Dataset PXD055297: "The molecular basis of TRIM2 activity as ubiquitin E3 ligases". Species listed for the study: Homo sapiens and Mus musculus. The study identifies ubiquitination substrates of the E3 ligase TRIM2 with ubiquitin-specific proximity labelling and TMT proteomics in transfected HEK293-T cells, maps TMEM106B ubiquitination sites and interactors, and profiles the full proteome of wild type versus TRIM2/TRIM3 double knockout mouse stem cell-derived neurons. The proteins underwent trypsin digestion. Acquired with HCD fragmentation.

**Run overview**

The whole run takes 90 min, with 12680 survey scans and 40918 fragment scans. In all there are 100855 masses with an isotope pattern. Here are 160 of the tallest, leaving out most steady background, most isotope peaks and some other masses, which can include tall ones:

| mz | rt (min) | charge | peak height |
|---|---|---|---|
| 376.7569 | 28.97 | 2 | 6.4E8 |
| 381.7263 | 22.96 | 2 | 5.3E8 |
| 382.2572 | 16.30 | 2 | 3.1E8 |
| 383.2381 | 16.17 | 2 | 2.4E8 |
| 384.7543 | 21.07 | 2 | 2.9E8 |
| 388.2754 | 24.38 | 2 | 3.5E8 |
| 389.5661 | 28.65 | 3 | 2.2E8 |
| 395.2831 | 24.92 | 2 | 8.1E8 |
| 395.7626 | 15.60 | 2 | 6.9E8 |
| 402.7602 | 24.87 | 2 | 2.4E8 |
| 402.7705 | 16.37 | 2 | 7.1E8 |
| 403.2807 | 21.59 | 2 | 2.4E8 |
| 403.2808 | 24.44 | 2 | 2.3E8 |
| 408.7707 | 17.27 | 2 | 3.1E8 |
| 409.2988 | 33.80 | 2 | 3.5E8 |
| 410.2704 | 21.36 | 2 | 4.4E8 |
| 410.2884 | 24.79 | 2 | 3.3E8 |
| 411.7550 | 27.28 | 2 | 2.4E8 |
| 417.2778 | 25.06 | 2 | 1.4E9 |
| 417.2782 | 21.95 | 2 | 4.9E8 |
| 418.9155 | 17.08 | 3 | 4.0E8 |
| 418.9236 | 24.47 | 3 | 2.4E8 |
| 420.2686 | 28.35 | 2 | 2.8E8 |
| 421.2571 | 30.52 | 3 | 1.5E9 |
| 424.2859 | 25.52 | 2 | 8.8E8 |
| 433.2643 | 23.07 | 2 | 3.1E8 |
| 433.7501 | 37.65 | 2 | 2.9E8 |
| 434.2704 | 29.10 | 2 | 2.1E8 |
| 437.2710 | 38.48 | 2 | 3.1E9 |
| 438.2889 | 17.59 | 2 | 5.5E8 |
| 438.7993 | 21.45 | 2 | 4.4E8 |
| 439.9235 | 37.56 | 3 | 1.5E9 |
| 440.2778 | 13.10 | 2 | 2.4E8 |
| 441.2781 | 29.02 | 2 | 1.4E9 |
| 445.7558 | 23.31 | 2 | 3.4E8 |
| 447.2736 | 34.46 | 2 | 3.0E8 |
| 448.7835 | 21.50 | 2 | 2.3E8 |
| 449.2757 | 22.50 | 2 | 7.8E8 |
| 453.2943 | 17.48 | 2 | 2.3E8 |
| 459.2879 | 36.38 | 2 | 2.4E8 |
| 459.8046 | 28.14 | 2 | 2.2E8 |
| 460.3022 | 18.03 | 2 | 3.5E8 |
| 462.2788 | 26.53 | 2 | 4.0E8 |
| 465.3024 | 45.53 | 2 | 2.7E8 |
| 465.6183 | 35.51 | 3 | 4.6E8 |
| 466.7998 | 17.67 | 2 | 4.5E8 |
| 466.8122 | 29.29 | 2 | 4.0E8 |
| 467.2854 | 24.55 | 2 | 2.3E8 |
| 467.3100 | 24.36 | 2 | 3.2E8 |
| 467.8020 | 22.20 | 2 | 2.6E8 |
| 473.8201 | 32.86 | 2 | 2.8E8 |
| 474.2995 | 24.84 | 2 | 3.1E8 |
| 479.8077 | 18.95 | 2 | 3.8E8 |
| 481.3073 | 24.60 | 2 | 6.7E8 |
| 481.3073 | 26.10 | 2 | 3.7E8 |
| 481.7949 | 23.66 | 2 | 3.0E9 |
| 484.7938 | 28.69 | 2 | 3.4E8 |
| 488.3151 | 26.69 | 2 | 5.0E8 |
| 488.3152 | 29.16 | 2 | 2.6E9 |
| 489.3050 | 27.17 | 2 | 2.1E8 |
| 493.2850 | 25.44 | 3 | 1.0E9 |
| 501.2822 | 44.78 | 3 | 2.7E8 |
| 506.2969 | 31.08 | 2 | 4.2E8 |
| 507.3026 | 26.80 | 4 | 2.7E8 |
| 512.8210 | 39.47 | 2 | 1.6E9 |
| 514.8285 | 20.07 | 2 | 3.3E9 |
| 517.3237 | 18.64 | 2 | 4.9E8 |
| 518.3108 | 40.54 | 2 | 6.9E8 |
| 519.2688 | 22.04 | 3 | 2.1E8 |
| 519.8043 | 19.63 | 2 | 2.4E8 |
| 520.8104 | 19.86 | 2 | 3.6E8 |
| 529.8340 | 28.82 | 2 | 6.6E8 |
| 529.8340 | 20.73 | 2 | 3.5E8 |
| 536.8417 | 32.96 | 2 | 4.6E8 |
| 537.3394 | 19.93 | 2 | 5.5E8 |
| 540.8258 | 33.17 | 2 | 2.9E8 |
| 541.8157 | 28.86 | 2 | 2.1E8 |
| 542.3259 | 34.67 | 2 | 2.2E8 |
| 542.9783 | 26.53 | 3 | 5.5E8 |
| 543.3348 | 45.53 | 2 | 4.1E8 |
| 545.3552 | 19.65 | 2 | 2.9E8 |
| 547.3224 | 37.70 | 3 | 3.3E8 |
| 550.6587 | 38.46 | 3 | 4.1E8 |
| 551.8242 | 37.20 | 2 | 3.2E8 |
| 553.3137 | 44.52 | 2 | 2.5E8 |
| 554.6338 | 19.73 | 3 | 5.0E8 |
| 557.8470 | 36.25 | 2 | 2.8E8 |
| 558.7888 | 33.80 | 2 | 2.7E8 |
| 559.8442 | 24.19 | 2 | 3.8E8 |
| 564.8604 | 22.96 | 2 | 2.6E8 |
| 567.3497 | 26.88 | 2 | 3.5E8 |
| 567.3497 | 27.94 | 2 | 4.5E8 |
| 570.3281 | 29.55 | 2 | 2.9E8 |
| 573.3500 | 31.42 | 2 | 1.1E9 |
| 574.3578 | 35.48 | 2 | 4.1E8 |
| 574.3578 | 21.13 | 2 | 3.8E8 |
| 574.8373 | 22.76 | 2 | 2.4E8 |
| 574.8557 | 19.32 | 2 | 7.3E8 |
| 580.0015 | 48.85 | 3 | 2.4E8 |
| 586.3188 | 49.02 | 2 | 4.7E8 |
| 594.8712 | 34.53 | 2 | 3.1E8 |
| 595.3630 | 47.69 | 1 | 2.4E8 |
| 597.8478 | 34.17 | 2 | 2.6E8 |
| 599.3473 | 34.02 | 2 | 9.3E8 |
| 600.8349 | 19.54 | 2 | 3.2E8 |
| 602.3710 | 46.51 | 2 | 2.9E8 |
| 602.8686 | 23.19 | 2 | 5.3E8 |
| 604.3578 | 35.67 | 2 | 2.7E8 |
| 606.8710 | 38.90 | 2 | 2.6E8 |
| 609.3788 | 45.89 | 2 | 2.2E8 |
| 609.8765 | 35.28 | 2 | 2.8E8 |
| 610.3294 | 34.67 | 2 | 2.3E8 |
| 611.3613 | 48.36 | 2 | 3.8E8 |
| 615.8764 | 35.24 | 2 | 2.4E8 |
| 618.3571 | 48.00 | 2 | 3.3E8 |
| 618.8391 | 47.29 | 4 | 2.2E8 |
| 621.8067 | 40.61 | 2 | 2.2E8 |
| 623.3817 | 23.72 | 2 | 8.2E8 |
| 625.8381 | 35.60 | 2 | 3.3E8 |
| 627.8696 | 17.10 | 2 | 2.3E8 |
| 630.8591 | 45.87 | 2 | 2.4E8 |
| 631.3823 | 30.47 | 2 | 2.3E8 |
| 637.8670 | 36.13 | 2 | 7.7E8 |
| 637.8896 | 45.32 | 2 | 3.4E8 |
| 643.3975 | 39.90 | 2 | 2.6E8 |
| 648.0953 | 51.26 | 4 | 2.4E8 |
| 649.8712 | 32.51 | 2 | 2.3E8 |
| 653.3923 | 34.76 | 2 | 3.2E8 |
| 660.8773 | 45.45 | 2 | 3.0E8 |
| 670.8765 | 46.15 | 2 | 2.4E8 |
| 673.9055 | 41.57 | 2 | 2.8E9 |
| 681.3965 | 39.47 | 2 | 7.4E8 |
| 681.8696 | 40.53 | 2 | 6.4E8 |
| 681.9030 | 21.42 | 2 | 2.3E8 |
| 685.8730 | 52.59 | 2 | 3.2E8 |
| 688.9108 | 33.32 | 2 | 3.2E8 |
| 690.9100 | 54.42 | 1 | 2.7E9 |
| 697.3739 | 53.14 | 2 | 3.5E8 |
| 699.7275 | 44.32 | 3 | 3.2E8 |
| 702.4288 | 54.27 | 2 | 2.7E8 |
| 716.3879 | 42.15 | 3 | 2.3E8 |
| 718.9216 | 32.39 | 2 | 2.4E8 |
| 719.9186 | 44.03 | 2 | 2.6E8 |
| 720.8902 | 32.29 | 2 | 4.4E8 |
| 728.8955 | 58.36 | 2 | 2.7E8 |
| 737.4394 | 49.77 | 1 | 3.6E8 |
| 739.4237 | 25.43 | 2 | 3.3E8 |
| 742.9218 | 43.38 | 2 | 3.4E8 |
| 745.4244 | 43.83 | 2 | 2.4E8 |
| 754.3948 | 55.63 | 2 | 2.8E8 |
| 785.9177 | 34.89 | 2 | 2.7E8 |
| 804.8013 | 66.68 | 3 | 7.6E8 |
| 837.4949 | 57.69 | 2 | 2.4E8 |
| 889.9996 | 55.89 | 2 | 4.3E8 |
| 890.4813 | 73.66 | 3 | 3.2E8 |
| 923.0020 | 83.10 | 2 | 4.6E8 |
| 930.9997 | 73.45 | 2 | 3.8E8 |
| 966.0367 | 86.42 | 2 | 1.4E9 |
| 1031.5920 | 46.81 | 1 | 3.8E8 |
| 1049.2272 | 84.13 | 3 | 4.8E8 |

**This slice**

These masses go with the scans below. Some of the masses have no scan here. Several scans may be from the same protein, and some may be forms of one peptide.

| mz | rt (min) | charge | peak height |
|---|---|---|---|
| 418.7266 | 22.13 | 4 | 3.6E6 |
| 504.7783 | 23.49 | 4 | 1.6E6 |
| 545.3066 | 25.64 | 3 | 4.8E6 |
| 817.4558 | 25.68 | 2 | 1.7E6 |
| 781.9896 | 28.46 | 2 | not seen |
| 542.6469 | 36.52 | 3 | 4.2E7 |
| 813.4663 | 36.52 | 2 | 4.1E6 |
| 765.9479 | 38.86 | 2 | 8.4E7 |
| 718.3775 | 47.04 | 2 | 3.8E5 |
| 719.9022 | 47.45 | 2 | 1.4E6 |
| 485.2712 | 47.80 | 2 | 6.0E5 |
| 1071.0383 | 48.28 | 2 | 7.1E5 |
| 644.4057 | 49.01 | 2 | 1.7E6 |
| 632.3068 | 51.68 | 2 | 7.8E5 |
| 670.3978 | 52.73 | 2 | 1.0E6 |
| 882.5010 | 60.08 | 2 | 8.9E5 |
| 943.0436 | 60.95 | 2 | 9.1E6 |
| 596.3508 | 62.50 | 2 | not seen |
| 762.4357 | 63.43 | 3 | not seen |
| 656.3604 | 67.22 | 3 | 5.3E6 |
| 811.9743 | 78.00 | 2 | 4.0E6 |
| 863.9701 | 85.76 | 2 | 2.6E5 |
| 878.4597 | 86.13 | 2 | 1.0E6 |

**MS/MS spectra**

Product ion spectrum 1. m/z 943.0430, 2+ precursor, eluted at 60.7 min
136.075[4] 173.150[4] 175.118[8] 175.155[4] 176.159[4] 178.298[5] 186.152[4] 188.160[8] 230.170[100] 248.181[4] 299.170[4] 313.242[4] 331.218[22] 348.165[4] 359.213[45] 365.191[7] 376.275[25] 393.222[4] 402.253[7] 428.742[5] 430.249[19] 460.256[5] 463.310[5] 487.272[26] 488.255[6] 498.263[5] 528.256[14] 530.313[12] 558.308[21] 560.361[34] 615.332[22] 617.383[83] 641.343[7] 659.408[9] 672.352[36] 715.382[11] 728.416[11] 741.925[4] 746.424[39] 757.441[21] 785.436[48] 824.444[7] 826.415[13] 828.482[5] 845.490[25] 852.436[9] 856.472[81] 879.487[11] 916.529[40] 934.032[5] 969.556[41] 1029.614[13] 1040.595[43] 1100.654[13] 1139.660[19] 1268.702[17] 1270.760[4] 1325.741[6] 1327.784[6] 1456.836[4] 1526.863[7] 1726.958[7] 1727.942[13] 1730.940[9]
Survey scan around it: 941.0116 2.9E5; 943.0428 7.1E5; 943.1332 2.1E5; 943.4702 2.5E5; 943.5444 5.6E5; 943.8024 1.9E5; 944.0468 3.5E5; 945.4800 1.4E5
Shortlist:
#1 [TMT6plex]-EAGAGGLAIAVEGPSK[TMT6plex] | firm, 99%
Fragment assignments: 230.170 is cleaved tag, 299.170 is int AGGL, 331.218 is a1, 359.213 is b1, 376.275 is y1, 402.253 is a2, 430.249 is b2, 463.310 is y2, 487.272 is b3, 530.313 is a4, 558.308 is b4, 560.361 is y3, 615.332 is b5, 617.383 is y4, 672.352 is b6, 728.416 is y14++, 746.424 is y5, 757.441 is a7, 785.436 is b7, 828.482 is a8, 845.490 is y6, 856.472 is b8, 916.529 is y7, 934.032 is precursor-H2O++, 969.556 is b9, 1029.614 is y8, 1040.595 is b10, 1100.654 is y9, 1139.660 is b11, 1268.702 is b12, 1270.760 is y11, 1327.784 is y12, 1526.863 is y15

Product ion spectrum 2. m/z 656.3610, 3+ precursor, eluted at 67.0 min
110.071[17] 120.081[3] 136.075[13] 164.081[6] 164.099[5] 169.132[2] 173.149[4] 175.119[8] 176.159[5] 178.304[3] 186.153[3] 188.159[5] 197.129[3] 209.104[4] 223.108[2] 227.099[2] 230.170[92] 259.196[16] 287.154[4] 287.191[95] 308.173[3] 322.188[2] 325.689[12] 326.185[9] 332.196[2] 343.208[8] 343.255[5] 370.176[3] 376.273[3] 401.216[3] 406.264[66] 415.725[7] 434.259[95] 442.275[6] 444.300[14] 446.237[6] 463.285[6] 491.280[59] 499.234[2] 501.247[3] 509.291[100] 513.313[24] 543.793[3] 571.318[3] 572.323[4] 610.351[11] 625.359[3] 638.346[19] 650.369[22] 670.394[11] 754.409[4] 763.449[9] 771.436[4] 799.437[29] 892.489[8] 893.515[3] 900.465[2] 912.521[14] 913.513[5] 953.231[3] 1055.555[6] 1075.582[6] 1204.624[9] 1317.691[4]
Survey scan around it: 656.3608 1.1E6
Shortlist:
#1 [TMT6plex]-LTPEEIYELHAVPAR | good, 90%
Fragment assignments: 110.071 is H immonium, 136.075 is Y immonium, 175.119 is y1, 230.170 is cleaved tag, 308.173 is int HAV, 322.188 is int LHA, 325.689 is y6++, 326.185 is y3-NH3, 343.208 is y3, 343.255 is b1, 442.275 is y4, 444.300 is b2, 513.313 is y5, 650.369 is y6, 670.394 is b4, 754.409 is b11-H2O++, 763.449 is y7, 799.437 is b5, 892.489 is y8, 912.521 is b6, 1055.555 is y9, 1075.582 is b7, 1204.624 is b8

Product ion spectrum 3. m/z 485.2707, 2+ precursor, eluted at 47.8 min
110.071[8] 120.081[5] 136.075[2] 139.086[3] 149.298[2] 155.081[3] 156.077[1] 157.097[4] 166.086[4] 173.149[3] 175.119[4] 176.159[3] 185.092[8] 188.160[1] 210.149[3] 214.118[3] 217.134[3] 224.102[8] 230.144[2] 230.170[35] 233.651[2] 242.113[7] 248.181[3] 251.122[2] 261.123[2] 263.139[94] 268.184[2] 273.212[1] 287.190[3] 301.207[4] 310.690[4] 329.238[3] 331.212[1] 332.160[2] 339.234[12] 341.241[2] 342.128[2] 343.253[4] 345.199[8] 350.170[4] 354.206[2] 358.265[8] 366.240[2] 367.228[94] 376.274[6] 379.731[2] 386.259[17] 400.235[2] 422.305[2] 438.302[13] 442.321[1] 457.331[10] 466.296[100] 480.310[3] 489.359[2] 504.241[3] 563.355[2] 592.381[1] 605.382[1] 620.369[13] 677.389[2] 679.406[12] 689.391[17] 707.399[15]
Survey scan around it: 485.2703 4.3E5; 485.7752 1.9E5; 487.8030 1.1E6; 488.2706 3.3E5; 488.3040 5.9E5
Shortlist:
#1 [TMT6plex]-HVPGSPF | good, 95%
Fragment assignments: 110.071 is H immonium, 120.081 is F immonium, 155.081 is int PG, 157.097 is int SP-CO, 166.086 is y1, 185.092 is int SP, 224.102 is int PGS-H2O, 230.170 is cleaved tag, 242.113 is int PGS, 263.139 is y2, 310.690 is b4++, 332.160 is y3-H2O, 339.234 is a1, 345.199 is b5-H2O++, 350.170 is y3, 354.206 is b5++, 367.228 is b1, 438.302 is a2, 466.296 is b2, 504.241 is y5, 563.355 is b3, 620.369 is b4, 679.406 is a5, 689.391 is b5-H2O, 707.399 is b5

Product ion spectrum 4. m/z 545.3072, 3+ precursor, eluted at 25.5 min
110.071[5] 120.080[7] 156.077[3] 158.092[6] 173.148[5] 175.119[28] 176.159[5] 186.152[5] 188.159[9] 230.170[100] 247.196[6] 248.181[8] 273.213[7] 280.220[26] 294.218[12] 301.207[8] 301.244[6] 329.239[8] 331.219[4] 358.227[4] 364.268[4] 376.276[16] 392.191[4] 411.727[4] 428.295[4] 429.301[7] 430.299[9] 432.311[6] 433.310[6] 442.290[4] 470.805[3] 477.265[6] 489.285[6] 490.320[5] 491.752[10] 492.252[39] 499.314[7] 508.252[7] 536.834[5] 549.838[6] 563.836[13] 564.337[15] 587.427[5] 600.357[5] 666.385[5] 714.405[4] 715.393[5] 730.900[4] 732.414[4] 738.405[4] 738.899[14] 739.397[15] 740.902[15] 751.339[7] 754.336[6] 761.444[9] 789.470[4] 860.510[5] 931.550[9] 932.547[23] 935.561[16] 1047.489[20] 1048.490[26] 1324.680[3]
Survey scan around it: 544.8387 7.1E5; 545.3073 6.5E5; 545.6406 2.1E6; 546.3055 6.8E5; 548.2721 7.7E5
Shortlist:
#1 [TMT6plex]-K[TMT6plex]PAQGGEFGER | firm, 99%
Fragment assignments: 120.080 is F immonium, 158.092 is y1-NH3, 175.119 is y1, 230.170 is cleaved tag, 294.218 is b1++, 442.290 is b4++, 470.805 is b5++, 499.314 is b6++, 508.252 is y4, 563.836 is b7++, 564.337 is b7++ isotope, 587.427 is b1, 751.339 is y7, 1047.489 is y10, 1048.490 is y10 isotope

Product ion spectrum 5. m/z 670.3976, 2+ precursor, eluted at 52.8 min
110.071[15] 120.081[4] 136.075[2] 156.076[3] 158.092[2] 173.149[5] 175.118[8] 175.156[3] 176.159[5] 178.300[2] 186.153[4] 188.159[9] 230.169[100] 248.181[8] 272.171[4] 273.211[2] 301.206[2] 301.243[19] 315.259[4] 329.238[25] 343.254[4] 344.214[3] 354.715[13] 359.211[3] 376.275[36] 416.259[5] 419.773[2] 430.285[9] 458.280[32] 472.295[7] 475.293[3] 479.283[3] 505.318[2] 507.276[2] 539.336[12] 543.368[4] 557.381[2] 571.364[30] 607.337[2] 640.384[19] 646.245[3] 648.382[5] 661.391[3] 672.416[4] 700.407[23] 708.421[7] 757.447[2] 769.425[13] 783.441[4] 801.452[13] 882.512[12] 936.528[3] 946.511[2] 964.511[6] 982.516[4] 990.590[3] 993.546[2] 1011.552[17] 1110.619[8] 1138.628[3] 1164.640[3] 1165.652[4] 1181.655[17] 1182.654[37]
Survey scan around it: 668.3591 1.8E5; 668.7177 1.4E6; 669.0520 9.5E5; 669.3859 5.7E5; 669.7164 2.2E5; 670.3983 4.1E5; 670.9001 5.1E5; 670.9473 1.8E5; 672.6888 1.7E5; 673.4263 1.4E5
Shortlist:
#1 [TMT6plex]-VELETYK[TMT6plex] | firm, 99%
Fragment assignments: 136.075 is Y immonium, 230.169 is cleaved tag, 301.243 is a1, 329.238 is b1, 376.275 is y1, 430.285 is a2, 458.280 is b2, 539.336 is y2, 543.368 is a3, 571.364 is b3, 640.384 is y3, 661.391 is precursor-H2O++, 700.407 is b4, 769.425 is y4, 783.441 is b5-H2O, 801.452 is b5, 882.512 is y5, 946.511 is b6-H2O, 964.511 is b6, 993.546 is y6-H2O, 1011.552 is y6

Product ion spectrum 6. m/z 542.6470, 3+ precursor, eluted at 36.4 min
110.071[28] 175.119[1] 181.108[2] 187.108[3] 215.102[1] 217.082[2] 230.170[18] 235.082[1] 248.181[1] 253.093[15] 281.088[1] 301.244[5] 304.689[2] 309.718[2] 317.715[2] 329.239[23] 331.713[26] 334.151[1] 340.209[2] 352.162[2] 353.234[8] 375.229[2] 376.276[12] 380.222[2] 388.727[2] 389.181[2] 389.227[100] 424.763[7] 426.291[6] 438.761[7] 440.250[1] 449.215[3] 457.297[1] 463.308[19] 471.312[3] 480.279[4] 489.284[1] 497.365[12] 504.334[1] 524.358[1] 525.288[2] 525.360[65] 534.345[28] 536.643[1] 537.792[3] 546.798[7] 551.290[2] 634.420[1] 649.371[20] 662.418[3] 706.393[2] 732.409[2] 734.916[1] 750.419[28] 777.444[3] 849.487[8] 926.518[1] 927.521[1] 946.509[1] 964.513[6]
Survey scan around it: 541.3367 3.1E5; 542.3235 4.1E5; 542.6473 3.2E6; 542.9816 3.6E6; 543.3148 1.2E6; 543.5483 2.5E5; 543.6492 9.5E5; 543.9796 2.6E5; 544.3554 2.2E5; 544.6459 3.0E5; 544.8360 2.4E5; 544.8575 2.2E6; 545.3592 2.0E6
Shortlist:
#1 [TMT6plex]-VPVHDVTDASK[TMT6plex] | firm, 99%
Fragment assignments: 110.071 is H immonium, 187.108 is int DV-CO, 215.102 is int DV, 217.082 is int TD, 230.170 is cleaved tag, 253.093 is int HD, 301.244 is a1, 329.239 is b1, 331.713 is b4++, 352.162 is int VHD, 376.276 is y1, 380.222 is b5-H2O++, 389.227 is b5++, 426.291 is b2, 438.761 is b6++, 449.215 is int PVHD, 463.308 is y2, 480.279 is b7-H2O++, 489.284 is b7++, 497.365 is a3, 525.360 is b3, 534.345 is y3, 536.643 is precursor-H2O+++, 537.792 is b8-H2O++, 546.798 is b8++, 551.290 is y8++, 634.420 is a4, 649.371 is y4, 662.418 is b4, 732.409 is y5-H2O, 750.419 is y5, 777.444 is b5, 849.487 is y6, 946.509 is y7-H2O, 964.513 is y7

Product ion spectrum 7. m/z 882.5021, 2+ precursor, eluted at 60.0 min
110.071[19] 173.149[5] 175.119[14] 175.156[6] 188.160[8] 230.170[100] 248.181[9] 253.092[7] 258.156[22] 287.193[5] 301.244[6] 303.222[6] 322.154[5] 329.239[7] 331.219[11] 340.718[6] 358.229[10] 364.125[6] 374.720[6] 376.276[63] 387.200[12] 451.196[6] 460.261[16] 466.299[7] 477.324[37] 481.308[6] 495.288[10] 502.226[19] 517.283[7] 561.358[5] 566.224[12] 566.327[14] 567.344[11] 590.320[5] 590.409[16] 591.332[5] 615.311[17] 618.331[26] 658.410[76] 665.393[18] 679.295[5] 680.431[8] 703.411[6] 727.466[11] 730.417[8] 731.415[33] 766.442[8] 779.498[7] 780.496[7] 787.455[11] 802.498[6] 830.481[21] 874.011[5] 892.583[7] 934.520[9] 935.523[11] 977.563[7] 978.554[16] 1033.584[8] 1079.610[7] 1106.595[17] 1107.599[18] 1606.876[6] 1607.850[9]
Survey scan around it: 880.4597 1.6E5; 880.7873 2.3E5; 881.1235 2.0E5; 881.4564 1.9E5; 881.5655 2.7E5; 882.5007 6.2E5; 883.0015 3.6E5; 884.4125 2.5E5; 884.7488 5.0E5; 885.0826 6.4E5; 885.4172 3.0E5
Shortlist:
#1 [TMT6plex]-TEGTLVFEPGQK[TMT6plex] | firm, 99%
Fragment assignments: 230.170 is cleaved tag, 303.222 is a1, 331.219 is b1, 376.276 is y1, 460.261 is b2, 517.283 is b3, 561.358 is y3, 618.331 is b4, 658.410 is y4, 731.415 is b5, 787.455 is y5, 830.481 is b6, 934.520 is y6, 977.563 is b7, 1033.584 is y7, 1106.595 is b8, 1107.599 is b8 isotope

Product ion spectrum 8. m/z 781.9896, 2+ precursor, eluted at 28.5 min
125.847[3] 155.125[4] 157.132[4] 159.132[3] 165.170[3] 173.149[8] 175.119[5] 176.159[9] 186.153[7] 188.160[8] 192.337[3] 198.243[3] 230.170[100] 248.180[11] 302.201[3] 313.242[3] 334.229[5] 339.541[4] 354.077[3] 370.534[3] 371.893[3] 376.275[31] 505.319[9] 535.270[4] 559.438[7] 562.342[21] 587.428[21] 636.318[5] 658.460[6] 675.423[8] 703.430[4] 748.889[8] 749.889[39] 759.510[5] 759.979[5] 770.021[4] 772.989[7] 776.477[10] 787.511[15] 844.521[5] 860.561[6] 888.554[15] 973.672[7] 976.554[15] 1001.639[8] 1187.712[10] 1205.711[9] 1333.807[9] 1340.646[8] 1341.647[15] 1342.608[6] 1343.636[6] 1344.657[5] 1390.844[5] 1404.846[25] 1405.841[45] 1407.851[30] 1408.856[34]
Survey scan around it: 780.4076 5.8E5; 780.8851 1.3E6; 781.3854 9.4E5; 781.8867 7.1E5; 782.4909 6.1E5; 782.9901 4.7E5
Shortlist:
#1 [TMT6plex]-K[TMT6plex]AETIGEK[TMT6plex] | firm, 99%
Fragment assignments: 230.170 is cleaved tag, 376.275 is y1, 505.319 is y2, 559.438 is a1, 562.342 is y3, 587.428 is b1, 658.460 is b2, 675.423 is y4, 759.510 is a3, 772.989 is precursor-H2O++, 776.477 is y5, 787.511 is b3, 860.561 is a4, 888.554 is b4, 976.554 is y7, 1001.639 is b5, 1187.712 is b7

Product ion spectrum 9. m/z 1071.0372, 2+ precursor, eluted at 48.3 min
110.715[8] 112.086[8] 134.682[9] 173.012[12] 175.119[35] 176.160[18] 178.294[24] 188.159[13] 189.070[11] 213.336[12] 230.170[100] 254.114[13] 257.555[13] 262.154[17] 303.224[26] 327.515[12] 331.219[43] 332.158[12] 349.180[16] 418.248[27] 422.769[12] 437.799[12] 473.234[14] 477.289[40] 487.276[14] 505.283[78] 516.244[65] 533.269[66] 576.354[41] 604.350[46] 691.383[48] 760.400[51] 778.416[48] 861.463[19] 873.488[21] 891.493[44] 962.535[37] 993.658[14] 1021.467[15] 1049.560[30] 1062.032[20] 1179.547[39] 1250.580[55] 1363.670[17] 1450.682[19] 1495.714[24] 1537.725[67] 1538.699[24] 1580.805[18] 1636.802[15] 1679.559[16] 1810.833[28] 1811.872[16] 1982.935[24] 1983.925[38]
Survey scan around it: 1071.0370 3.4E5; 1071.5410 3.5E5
Shortlist:
#1 [TMT6plex]-TSSVSSLASAC[Carbamidomethyl]TGGIPSSSR | firm, 99%
Fragment assignments: 112.086 is R-NH3 immonium, 175.119 is y1, 230.170 is cleaved tag, 262.154 is y2, 303.224 is a1, 331.219 is b1, 332.158 is y3-NH3, 349.180 is y3, 418.248 is b2, 477.289 is a3, 487.276 is b3-H2O, 505.283 is b3, 516.244 is y5-NH3, 533.269 is y5, 576.354 is a4, 604.350 is b4, 691.383 is b5, 760.400 is y8, 778.416 is b6, 873.488 is b7-H2O, 891.493 is b7, 962.535 is b8, 1021.467 is y10, 1049.560 is b9, 1062.032 is precursor-H2O++, 1179.547 is y12, 1250.580 is y13, 1363.670 is y14, 1450.682 is y15, 1495.714 is b14, 1537.725 is y16, 1636.802 is y17, 1810.833 is y19

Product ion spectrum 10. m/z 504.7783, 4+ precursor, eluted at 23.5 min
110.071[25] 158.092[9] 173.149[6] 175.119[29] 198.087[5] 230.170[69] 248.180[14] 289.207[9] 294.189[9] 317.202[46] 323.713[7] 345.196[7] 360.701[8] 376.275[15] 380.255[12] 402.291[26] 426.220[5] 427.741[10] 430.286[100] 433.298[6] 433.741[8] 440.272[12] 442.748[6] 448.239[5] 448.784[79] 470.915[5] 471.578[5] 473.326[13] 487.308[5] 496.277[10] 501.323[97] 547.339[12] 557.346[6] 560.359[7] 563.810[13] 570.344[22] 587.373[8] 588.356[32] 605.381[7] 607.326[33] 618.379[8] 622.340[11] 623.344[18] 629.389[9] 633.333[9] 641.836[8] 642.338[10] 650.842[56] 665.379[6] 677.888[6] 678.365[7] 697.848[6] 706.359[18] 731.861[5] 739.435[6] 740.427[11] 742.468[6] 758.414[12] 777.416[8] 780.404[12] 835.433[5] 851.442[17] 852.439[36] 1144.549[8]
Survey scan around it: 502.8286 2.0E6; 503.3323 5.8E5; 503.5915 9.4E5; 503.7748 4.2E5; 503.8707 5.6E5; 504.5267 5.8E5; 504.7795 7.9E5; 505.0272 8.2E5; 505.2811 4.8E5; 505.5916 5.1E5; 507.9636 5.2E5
Shortlist:
#1 [TMT6plex]-SLASQSSDDHLNK[TMT6plex]R | firm, 99%
Fragment assignments: 110.071 is H immonium, 158.092 is y1-NH3, 175.119 is y1, 230.170 is cleaved tag, 289.207 is a1, 317.202 is b1, 323.713 is y3++, 380.255 is y4++, 402.291 is a2, 430.286 is b2, 440.272 is y5-NH3++, 448.784 is y5++, 473.326 is a3, 501.323 is b3, 560.359 is a4, 563.810 is y7++, 570.344 is b4-H2O, 588.356 is b4, 607.326 is y8++, 629.389 is y3-NH3, 641.836 is y9-H2O++, 642.338 is y9-H2O++ isotope, 650.842 is y9++, 706.359 is y10-NH3++, 742.468 is y4-NH3

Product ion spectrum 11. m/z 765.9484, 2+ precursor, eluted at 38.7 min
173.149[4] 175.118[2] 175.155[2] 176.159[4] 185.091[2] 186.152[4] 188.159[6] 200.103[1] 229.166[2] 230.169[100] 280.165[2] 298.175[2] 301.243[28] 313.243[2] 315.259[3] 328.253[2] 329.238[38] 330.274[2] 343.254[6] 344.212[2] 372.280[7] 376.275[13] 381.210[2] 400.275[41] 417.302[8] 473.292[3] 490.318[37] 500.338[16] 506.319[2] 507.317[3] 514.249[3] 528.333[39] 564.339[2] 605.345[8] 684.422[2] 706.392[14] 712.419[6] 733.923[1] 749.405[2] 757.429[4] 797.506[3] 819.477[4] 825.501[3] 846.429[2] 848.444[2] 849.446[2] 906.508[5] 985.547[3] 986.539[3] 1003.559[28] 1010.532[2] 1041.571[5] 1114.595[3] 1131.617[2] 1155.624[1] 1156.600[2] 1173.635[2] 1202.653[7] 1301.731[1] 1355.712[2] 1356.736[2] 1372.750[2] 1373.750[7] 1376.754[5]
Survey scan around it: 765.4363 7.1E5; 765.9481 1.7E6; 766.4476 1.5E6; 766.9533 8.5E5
Shortlist:
#1 [TMT6plex]-VAQPSITDNK[TMT6plex] | firm, 99%
Fragment assignments: 185.091 is int PS, 200.103 is int AQ, 230.169 is cleaved tag, 280.165 is int PSI-H2O, 298.175 is int PSI, 301.243 is a1, 329.238 is b1, 372.280 is a2, 376.275 is y1, 400.275 is b2, 473.292 is y2-NH3, 490.318 is y2, 500.338 is a3, 514.249 is int PSITD, 528.333 is b3, 605.345 is y3, 684.422 is a5, 706.392 is y4, 712.419 is b5, 757.429 is precursor-NH3++, 797.506 is a6, 819.477 is y5, 825.501 is b6, 906.508 is y6, 985.547 is y7-H2O, 986.539 is y7-NH3, 1003.559 is y7, 1041.571 is b8, 1114.595 is y8-NH3, 1131.617 is y8, 1155.624 is b9, 1202.653 is y9

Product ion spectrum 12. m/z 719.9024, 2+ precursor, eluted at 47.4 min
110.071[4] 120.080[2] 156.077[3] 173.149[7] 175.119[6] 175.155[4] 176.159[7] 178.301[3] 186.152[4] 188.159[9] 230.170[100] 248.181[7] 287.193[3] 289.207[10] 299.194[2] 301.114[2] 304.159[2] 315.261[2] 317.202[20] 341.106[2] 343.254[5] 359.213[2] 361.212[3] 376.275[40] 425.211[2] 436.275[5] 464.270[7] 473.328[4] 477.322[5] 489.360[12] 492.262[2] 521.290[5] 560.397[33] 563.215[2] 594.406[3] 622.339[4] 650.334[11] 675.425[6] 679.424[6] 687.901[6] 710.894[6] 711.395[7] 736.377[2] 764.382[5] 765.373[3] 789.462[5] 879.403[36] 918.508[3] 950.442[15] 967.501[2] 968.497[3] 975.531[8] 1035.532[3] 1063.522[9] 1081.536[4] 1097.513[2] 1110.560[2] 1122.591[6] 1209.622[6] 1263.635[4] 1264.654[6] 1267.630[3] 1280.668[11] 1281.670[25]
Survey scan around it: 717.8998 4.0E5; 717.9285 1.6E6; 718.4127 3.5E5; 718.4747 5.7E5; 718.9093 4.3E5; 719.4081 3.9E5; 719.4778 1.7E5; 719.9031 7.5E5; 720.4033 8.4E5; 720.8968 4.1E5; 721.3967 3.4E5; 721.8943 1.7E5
Shortlist:
#1 [TMT6plex]-SFGENDALK[TMT6plex] | firm, 99%
Fragment assignments: 120.080 is F immonium, 230.170 is cleaved tag, 289.207 is a1, 301.114 is int GEN, 317.202 is b1, 376.275 is y1, 436.275 is a2, 464.270 is b2, 489.360 is y2, 521.290 is b3, 560.397 is y3, 622.339 is a4, 650.334 is b4, 675.425 is y4, 710.894 is precursor-H2O++, 711.395 is precursor-H2O++ isotope, 736.377 is a5, 764.382 is b5, 789.462 is y5, 879.403 is b6, 918.508 is y6, 950.442 is b7, 975.531 is y7, 1035.532 is a8, 1063.522 is b8, 1122.591 is y8

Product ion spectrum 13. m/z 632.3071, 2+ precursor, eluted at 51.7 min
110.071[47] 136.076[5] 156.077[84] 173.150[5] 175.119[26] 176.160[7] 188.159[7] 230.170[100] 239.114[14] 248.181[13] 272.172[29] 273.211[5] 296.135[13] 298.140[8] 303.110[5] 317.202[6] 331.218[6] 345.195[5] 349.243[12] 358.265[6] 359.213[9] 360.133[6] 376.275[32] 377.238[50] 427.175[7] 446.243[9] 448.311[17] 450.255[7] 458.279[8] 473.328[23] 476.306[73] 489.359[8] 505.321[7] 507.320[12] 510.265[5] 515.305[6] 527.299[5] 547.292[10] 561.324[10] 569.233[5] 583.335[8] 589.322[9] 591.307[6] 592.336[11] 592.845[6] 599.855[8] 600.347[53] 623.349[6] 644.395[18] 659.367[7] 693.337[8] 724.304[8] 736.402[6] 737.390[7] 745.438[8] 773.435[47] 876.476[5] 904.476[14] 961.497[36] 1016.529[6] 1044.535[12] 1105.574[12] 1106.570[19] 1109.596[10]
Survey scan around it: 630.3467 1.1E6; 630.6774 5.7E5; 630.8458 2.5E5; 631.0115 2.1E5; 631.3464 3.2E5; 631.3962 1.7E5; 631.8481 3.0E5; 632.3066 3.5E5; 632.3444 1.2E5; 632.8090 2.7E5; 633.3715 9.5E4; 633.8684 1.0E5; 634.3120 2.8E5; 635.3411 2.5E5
Shortlist:
#1 [TMT6plex]-FVPAEMGM[Oxidation]H | firm, 99%
Fragment assignments: 110.071 is H immonium, 156.077 is y1, 230.170 is cleaved tag, 239.114 is y2-CH4SO, 296.135 is y3-CH4SO, 298.140 is int PAE, 303.110 is y2, 349.243 is a1, 360.133 is y3, 377.238 is b1, 427.175 is y4-CH4SO, 448.311 is a2, 476.306 is b2, 644.395 is b4, 724.304 is y7-CH4SO, 745.438 is a5, 773.435 is b5, 876.476 is a6, 904.476 is b6, 961.497 is b7, 1044.535 is b8-CH4SO

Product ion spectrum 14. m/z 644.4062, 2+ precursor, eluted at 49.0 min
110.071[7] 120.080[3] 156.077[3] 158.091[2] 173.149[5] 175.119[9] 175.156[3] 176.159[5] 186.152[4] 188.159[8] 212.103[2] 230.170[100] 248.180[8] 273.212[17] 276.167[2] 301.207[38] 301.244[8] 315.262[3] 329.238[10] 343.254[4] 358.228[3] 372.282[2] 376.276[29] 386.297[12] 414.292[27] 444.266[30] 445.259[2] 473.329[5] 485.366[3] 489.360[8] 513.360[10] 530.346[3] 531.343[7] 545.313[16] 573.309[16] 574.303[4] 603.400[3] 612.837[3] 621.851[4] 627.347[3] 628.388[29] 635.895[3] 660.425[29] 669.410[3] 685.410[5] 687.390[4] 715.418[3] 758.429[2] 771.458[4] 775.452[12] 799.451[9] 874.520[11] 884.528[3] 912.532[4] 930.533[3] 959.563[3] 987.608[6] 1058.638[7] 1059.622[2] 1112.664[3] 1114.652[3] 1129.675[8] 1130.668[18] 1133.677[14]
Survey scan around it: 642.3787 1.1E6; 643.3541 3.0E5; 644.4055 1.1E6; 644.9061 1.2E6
Shortlist:
#1 [TMT6plex]-AIVDGNLK[TMT6plex] | firm, 99%
Fragment assignments: 230.170 is cleaved tag, 273.212 is a1, 301.207 is b1, 376.276 is y1, 386.297 is a2, 414.292 is b2, 485.366 is a3, 489.360 is y2, 513.360 is b3, 603.400 is y3, 628.388 is b4, 635.895 is precursor-NH3++, 660.425 is y4, 685.410 is b5, 758.429 is y5-NH3, 771.458 is a6, 775.452 is y5, 799.451 is b6, 874.520 is y6, 912.532 is b7, 987.608 is y7

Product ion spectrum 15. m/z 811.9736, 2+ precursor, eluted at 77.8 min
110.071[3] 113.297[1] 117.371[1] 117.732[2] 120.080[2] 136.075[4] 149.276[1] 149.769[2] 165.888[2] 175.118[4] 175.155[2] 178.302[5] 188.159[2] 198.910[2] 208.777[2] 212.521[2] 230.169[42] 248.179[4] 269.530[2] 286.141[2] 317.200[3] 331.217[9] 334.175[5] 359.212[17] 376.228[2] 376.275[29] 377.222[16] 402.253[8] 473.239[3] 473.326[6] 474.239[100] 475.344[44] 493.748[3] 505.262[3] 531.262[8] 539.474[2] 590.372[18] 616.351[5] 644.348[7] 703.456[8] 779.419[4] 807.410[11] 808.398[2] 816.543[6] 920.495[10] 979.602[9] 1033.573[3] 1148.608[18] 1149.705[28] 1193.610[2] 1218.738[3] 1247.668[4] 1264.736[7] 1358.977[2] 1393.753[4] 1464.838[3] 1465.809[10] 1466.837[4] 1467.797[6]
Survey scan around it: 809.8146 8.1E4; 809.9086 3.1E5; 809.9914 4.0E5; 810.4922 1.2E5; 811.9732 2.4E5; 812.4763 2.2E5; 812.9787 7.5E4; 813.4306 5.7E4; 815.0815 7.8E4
Shortlist:
#1 [TMT6plex]-EN[Deamidated]GIYLIDVK[TMT6plex] | firm, 99%
Fragment assignments: 136.075 is Y immonium, 230.169 is cleaved tag, 286.141 is int N[Deamidated]GI, 331.217 is a1, 334.175 is int GIY, 359.212 is b1, 376.275 is y1, 474.239 is b2, 475.344 is y2, 505.262 is int YLID, 531.262 is b3, 590.372 is y3, 616.351 is a4, 644.348 is b4, 703.456 is y4, 779.419 is a5, 807.410 is b5, 816.543 is y5, 920.495 is b6, 979.602 is y6, 1033.573 is b7, 1148.608 is b8, 1149.705 is y8, 1247.668 is b9, 1264.736 is y9

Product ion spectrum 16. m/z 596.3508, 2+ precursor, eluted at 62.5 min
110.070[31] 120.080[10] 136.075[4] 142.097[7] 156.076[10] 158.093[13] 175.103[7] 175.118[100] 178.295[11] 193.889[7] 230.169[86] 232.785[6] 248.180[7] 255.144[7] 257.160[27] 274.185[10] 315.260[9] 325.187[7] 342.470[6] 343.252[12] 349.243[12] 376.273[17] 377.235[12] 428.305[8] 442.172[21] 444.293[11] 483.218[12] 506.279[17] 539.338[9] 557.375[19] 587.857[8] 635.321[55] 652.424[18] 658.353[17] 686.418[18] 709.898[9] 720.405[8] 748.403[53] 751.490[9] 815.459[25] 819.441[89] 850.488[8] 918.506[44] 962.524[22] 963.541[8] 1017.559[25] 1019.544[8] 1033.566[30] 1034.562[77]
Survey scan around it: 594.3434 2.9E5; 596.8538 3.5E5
Shortlist:
#1 [TMT6plex]-FEEIAVVR | firm, 99%
Fragment assignments: 120.080 is F immonium, 158.093 is y1-NH3, 175.118 is y1, 230.169 is cleaved tag, 257.160 is y2-NH3, 274.185 is y2, 349.243 is a1, 377.235 is b1, 444.293 is y4, 506.279 is b2, 557.375 is y5, 635.321 is b3, 686.418 is y6, 720.405 is a4, 748.403 is b4, 815.459 is y7, 819.441 is b5, 918.506 is b6

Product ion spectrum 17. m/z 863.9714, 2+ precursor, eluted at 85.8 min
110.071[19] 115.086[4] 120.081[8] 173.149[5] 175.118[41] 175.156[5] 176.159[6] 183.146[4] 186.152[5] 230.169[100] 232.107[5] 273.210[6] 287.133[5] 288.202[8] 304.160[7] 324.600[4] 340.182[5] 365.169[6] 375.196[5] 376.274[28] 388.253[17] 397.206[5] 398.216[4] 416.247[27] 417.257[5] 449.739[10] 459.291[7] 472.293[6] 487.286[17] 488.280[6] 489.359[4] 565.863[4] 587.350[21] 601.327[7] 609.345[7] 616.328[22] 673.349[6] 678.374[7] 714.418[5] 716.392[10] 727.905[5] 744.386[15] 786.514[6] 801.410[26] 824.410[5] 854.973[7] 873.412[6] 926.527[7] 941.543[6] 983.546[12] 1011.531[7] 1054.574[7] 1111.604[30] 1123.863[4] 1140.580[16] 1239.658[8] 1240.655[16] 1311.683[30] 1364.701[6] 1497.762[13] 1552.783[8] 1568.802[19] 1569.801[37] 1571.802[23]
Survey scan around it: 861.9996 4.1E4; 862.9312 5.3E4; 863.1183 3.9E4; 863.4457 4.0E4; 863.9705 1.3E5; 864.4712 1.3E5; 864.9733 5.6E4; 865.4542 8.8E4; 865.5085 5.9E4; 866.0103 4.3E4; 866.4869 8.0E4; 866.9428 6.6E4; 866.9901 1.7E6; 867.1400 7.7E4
Shortlist:
#1 [TMT6plex]-WAEGAGPLEVLAER | firm, 99%
Fragment assignments: 175.118 is y1, 230.169 is cleaved tag, 287.133 is y2-NH3, 304.160 is y2, 375.196 is y3, 388.253 is a1, 397.206 is int GPLE, 416.247 is b1, 459.291 is a2, 487.286 is b2, 488.280 is y4, 587.350 is y5, 616.328 is b3, 673.349 is b4, 716.392 is y6, 744.386 is b5, 801.410 is b6, 926.527 is y8, 983.546 is y9, 1011.531 is b8, 1054.574 is y10, 1111.604 is y11, 1140.580 is b9, 1239.658 is b10, 1240.655 is y12, 1311.683 is y13

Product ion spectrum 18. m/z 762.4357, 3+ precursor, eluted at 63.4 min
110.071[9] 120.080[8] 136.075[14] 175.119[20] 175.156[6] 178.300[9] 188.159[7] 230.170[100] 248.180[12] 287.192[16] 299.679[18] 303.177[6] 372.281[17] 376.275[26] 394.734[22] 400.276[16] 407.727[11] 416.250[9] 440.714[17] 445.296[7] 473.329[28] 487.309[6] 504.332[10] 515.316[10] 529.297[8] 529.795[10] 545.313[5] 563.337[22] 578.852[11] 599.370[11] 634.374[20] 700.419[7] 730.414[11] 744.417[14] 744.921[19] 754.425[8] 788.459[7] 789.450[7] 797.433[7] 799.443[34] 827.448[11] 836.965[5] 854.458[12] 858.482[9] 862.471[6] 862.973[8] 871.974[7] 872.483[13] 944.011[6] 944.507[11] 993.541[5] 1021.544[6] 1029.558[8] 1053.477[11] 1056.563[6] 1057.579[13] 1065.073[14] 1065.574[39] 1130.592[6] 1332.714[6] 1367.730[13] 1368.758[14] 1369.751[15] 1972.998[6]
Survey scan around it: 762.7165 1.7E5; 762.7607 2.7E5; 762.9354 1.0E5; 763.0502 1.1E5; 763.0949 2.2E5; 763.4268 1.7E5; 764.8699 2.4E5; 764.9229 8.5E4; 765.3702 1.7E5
Shortlist: no peptide assigned

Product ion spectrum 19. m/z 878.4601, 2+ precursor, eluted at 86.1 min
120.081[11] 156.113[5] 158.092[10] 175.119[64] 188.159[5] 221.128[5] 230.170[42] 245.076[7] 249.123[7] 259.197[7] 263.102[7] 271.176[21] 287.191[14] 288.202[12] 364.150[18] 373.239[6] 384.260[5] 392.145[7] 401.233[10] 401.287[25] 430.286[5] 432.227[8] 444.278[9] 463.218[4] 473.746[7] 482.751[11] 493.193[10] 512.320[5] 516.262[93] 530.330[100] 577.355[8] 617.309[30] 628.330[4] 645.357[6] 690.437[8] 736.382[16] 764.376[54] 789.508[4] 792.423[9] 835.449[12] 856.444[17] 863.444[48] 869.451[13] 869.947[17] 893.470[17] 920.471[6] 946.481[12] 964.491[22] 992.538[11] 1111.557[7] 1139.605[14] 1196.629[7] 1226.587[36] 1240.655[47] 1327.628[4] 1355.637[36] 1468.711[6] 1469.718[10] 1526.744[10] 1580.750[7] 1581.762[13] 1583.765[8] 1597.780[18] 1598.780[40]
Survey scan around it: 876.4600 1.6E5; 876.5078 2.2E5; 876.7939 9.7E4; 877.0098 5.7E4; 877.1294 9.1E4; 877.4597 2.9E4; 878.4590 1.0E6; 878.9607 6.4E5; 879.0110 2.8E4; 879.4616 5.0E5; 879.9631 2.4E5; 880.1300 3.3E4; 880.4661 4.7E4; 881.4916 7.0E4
Shortlist:
#1 [TMT6plex]-GNDTFVTFDEILR | firm, 99%
Fragment assignments: 120.081 is F immonium, 158.092 is y1-NH3, 175.119 is y1, 221.128 is int TF-CO, 230.170 is cleaved tag, 245.076 is int DE, 249.123 is int TF, 259.197 is a1, 263.102 is int FD, 271.176 is y2-NH3, 287.191 is b1, 288.202 is y2, 364.150 is int DTF, 373.239 is a2, 384.260 is y3-NH3, 392.145 is int FDE, 401.233 is b2, 401.287 is y3, 463.218 is int DTFV, 493.193 is int TFDE, 512.320 is y4-H2O, 516.262 is b3, 530.330 is y4, 617.309 is b4, 628.330 is y5-NH3, 645.357 is y5, 736.382 is a5, 764.376 is b5, 792.423 is y6, 835.449 is a6, 863.444 is b6, 869.451 is precursor-H2O++, 869.947 is precursor-NH3++, 893.470 is y7, 946.481 is b7-H2O, 964.491 is b7, 992.538 is y8, 1111.557 is b8, 1139.605 is y9, 1226.587 is b9, 1240.655 is y10, 1327.628 is a10, 1355.637 is b10, 1468.711 is b11, 1469.718 is y12

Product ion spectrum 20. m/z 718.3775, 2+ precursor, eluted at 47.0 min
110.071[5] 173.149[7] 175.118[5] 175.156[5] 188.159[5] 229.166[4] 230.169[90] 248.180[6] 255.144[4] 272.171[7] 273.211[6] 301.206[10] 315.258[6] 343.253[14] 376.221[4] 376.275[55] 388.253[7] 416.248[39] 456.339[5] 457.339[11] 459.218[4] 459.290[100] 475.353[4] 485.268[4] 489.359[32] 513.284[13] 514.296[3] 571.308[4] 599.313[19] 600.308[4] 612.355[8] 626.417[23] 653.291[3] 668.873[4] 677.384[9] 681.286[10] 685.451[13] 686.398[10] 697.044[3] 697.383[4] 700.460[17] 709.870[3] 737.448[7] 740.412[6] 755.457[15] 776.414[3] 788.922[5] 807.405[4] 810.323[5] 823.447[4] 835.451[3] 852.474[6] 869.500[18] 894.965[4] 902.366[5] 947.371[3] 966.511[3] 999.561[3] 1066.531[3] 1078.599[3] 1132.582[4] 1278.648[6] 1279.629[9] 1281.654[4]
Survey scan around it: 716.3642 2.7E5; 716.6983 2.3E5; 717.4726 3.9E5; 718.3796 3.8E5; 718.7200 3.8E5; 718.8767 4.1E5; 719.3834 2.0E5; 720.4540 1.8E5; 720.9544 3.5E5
Shortlist:
#1 [TMT6plex]-WC[Trioxidation]NEHLK[TMT6plex] | good, 90%
Fragment assignments: 110.071 is H immonium, 230.169 is cleaved tag, 376.275 is y1, 388.253 is a1, 416.248 is b1, 489.359 is y2, 626.417 is y3, 653.291 is a3, 681.286 is b3, 737.448 is y4-H2O, 755.457 is y4, 810.323 is b4, 852.474 is y5-NH3, 869.500 is y5

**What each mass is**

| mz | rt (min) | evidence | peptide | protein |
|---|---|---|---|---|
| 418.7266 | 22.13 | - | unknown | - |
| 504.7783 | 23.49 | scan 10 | [TMT6plex]-SLASQSSDDHLNK[TMT6plex]R | Pom121 |
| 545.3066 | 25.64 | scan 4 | [TMT6plex]-K[TMT6plex]PAQGGEFGER | Hmga2 |
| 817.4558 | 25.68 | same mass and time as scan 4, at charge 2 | [TMT6plex]-K[TMT6plex]PAQGGEFGER | Hmga2 |
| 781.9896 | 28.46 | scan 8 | [TMT6plex]-K[TMT6plex]AETIGEK[TMT6plex] | Hmga2 |
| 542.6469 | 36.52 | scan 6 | [TMT6plex]-VPVHDVTDASK[TMT6plex] | Flna |
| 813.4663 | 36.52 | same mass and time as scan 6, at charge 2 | [TMT6plex]-VPVHDVTDASK[TMT6plex] | Flna |
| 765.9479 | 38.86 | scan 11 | [TMT6plex]-VAQPSITDNK[TMT6plex] | Flna |
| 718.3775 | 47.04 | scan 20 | [TMT6plex]-WC[Trioxidation]NEHLK[TMT6plex] | Flna (or a close relative) |
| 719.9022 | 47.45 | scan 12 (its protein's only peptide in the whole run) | [TMT6plex]-SFGENDALK[TMT6plex] | Rlim (rests on one peptide) |
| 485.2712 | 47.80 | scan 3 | [TMT6plex]-HVPGSPF | Flna (or a close relative) |
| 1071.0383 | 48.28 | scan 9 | [TMT6plex]-TSSVSSLASAC[Carbamidomethyl]TGGIPSSSR | Pom121 |
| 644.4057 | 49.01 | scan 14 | [TMT6plex]-AIVDGNLK[TMT6plex] | Flna (or a close relative) |
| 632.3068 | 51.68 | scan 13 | [TMT6plex]-FVPAEMGM[Oxidation]H | Flna |
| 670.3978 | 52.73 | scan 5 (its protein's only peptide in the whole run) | [TMT6plex]-VELETYK[TMT6plex] | Rufy1 (rests on one peptide) |
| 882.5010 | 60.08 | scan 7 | [TMT6plex]-TEGTLVFEPGQK[TMT6plex] | Adgrv1 |
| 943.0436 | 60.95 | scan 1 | [TMT6plex]-EAGAGGLAIAVEGPSK[TMT6plex] | Flna |
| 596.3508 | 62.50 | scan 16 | [TMT6plex]-FEEIAVVR | Adgrv1 |
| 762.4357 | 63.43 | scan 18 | unknown | - |
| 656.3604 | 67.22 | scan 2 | [TMT6plex]-LTPEEIYELHAVPAR | Adgrv1 |
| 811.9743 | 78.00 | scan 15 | [TMT6plex]-EN[Deamidated]GIYLIDVK[TMT6plex] | Flna |
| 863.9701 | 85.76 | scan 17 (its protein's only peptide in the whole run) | [TMT6plex]-WAEGAGPLEVLAER | Mical1 (rests on one peptide) |
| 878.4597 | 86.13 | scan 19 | [TMT6plex]-GNDTFVTFDEILR | Mre11 |

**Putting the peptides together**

- Scans 1, 3, 6, 11, 13, 14, 15 and 20: 8 peptides of Filamin-A (Flna, Q8BTM8). These scans cover residues 52-58, 128-135, 1440-1450, 1815-1824, 2124-2130, 2202-2210, 2265-2280 and 2396-2405 of its 2647 residues. 3 of the peptides could also come from a close relative.
- Scans 2, 7 and 16: 3 peptides of Adhesion G-protein coupled receptor V1 (Adgrv1, Q8VHN7). These scans cover residues 415-422, 1486-1500 and 5555-5566 of its 6298 residues.
- Scans 4 and 8: 2 peptides of High mobility group AT-hook 2 (Hmga2, Q6NSP9). These scans cover residues 67-74 and 91-101 of its 129 residues.
- Scans 9 and 10: 2 peptides of Nuclear envelope pore membrane protein POM 121 (Pom121, Q8K3Z9). These scans cover residues 349-362 and 365-384 of its 1200 residues.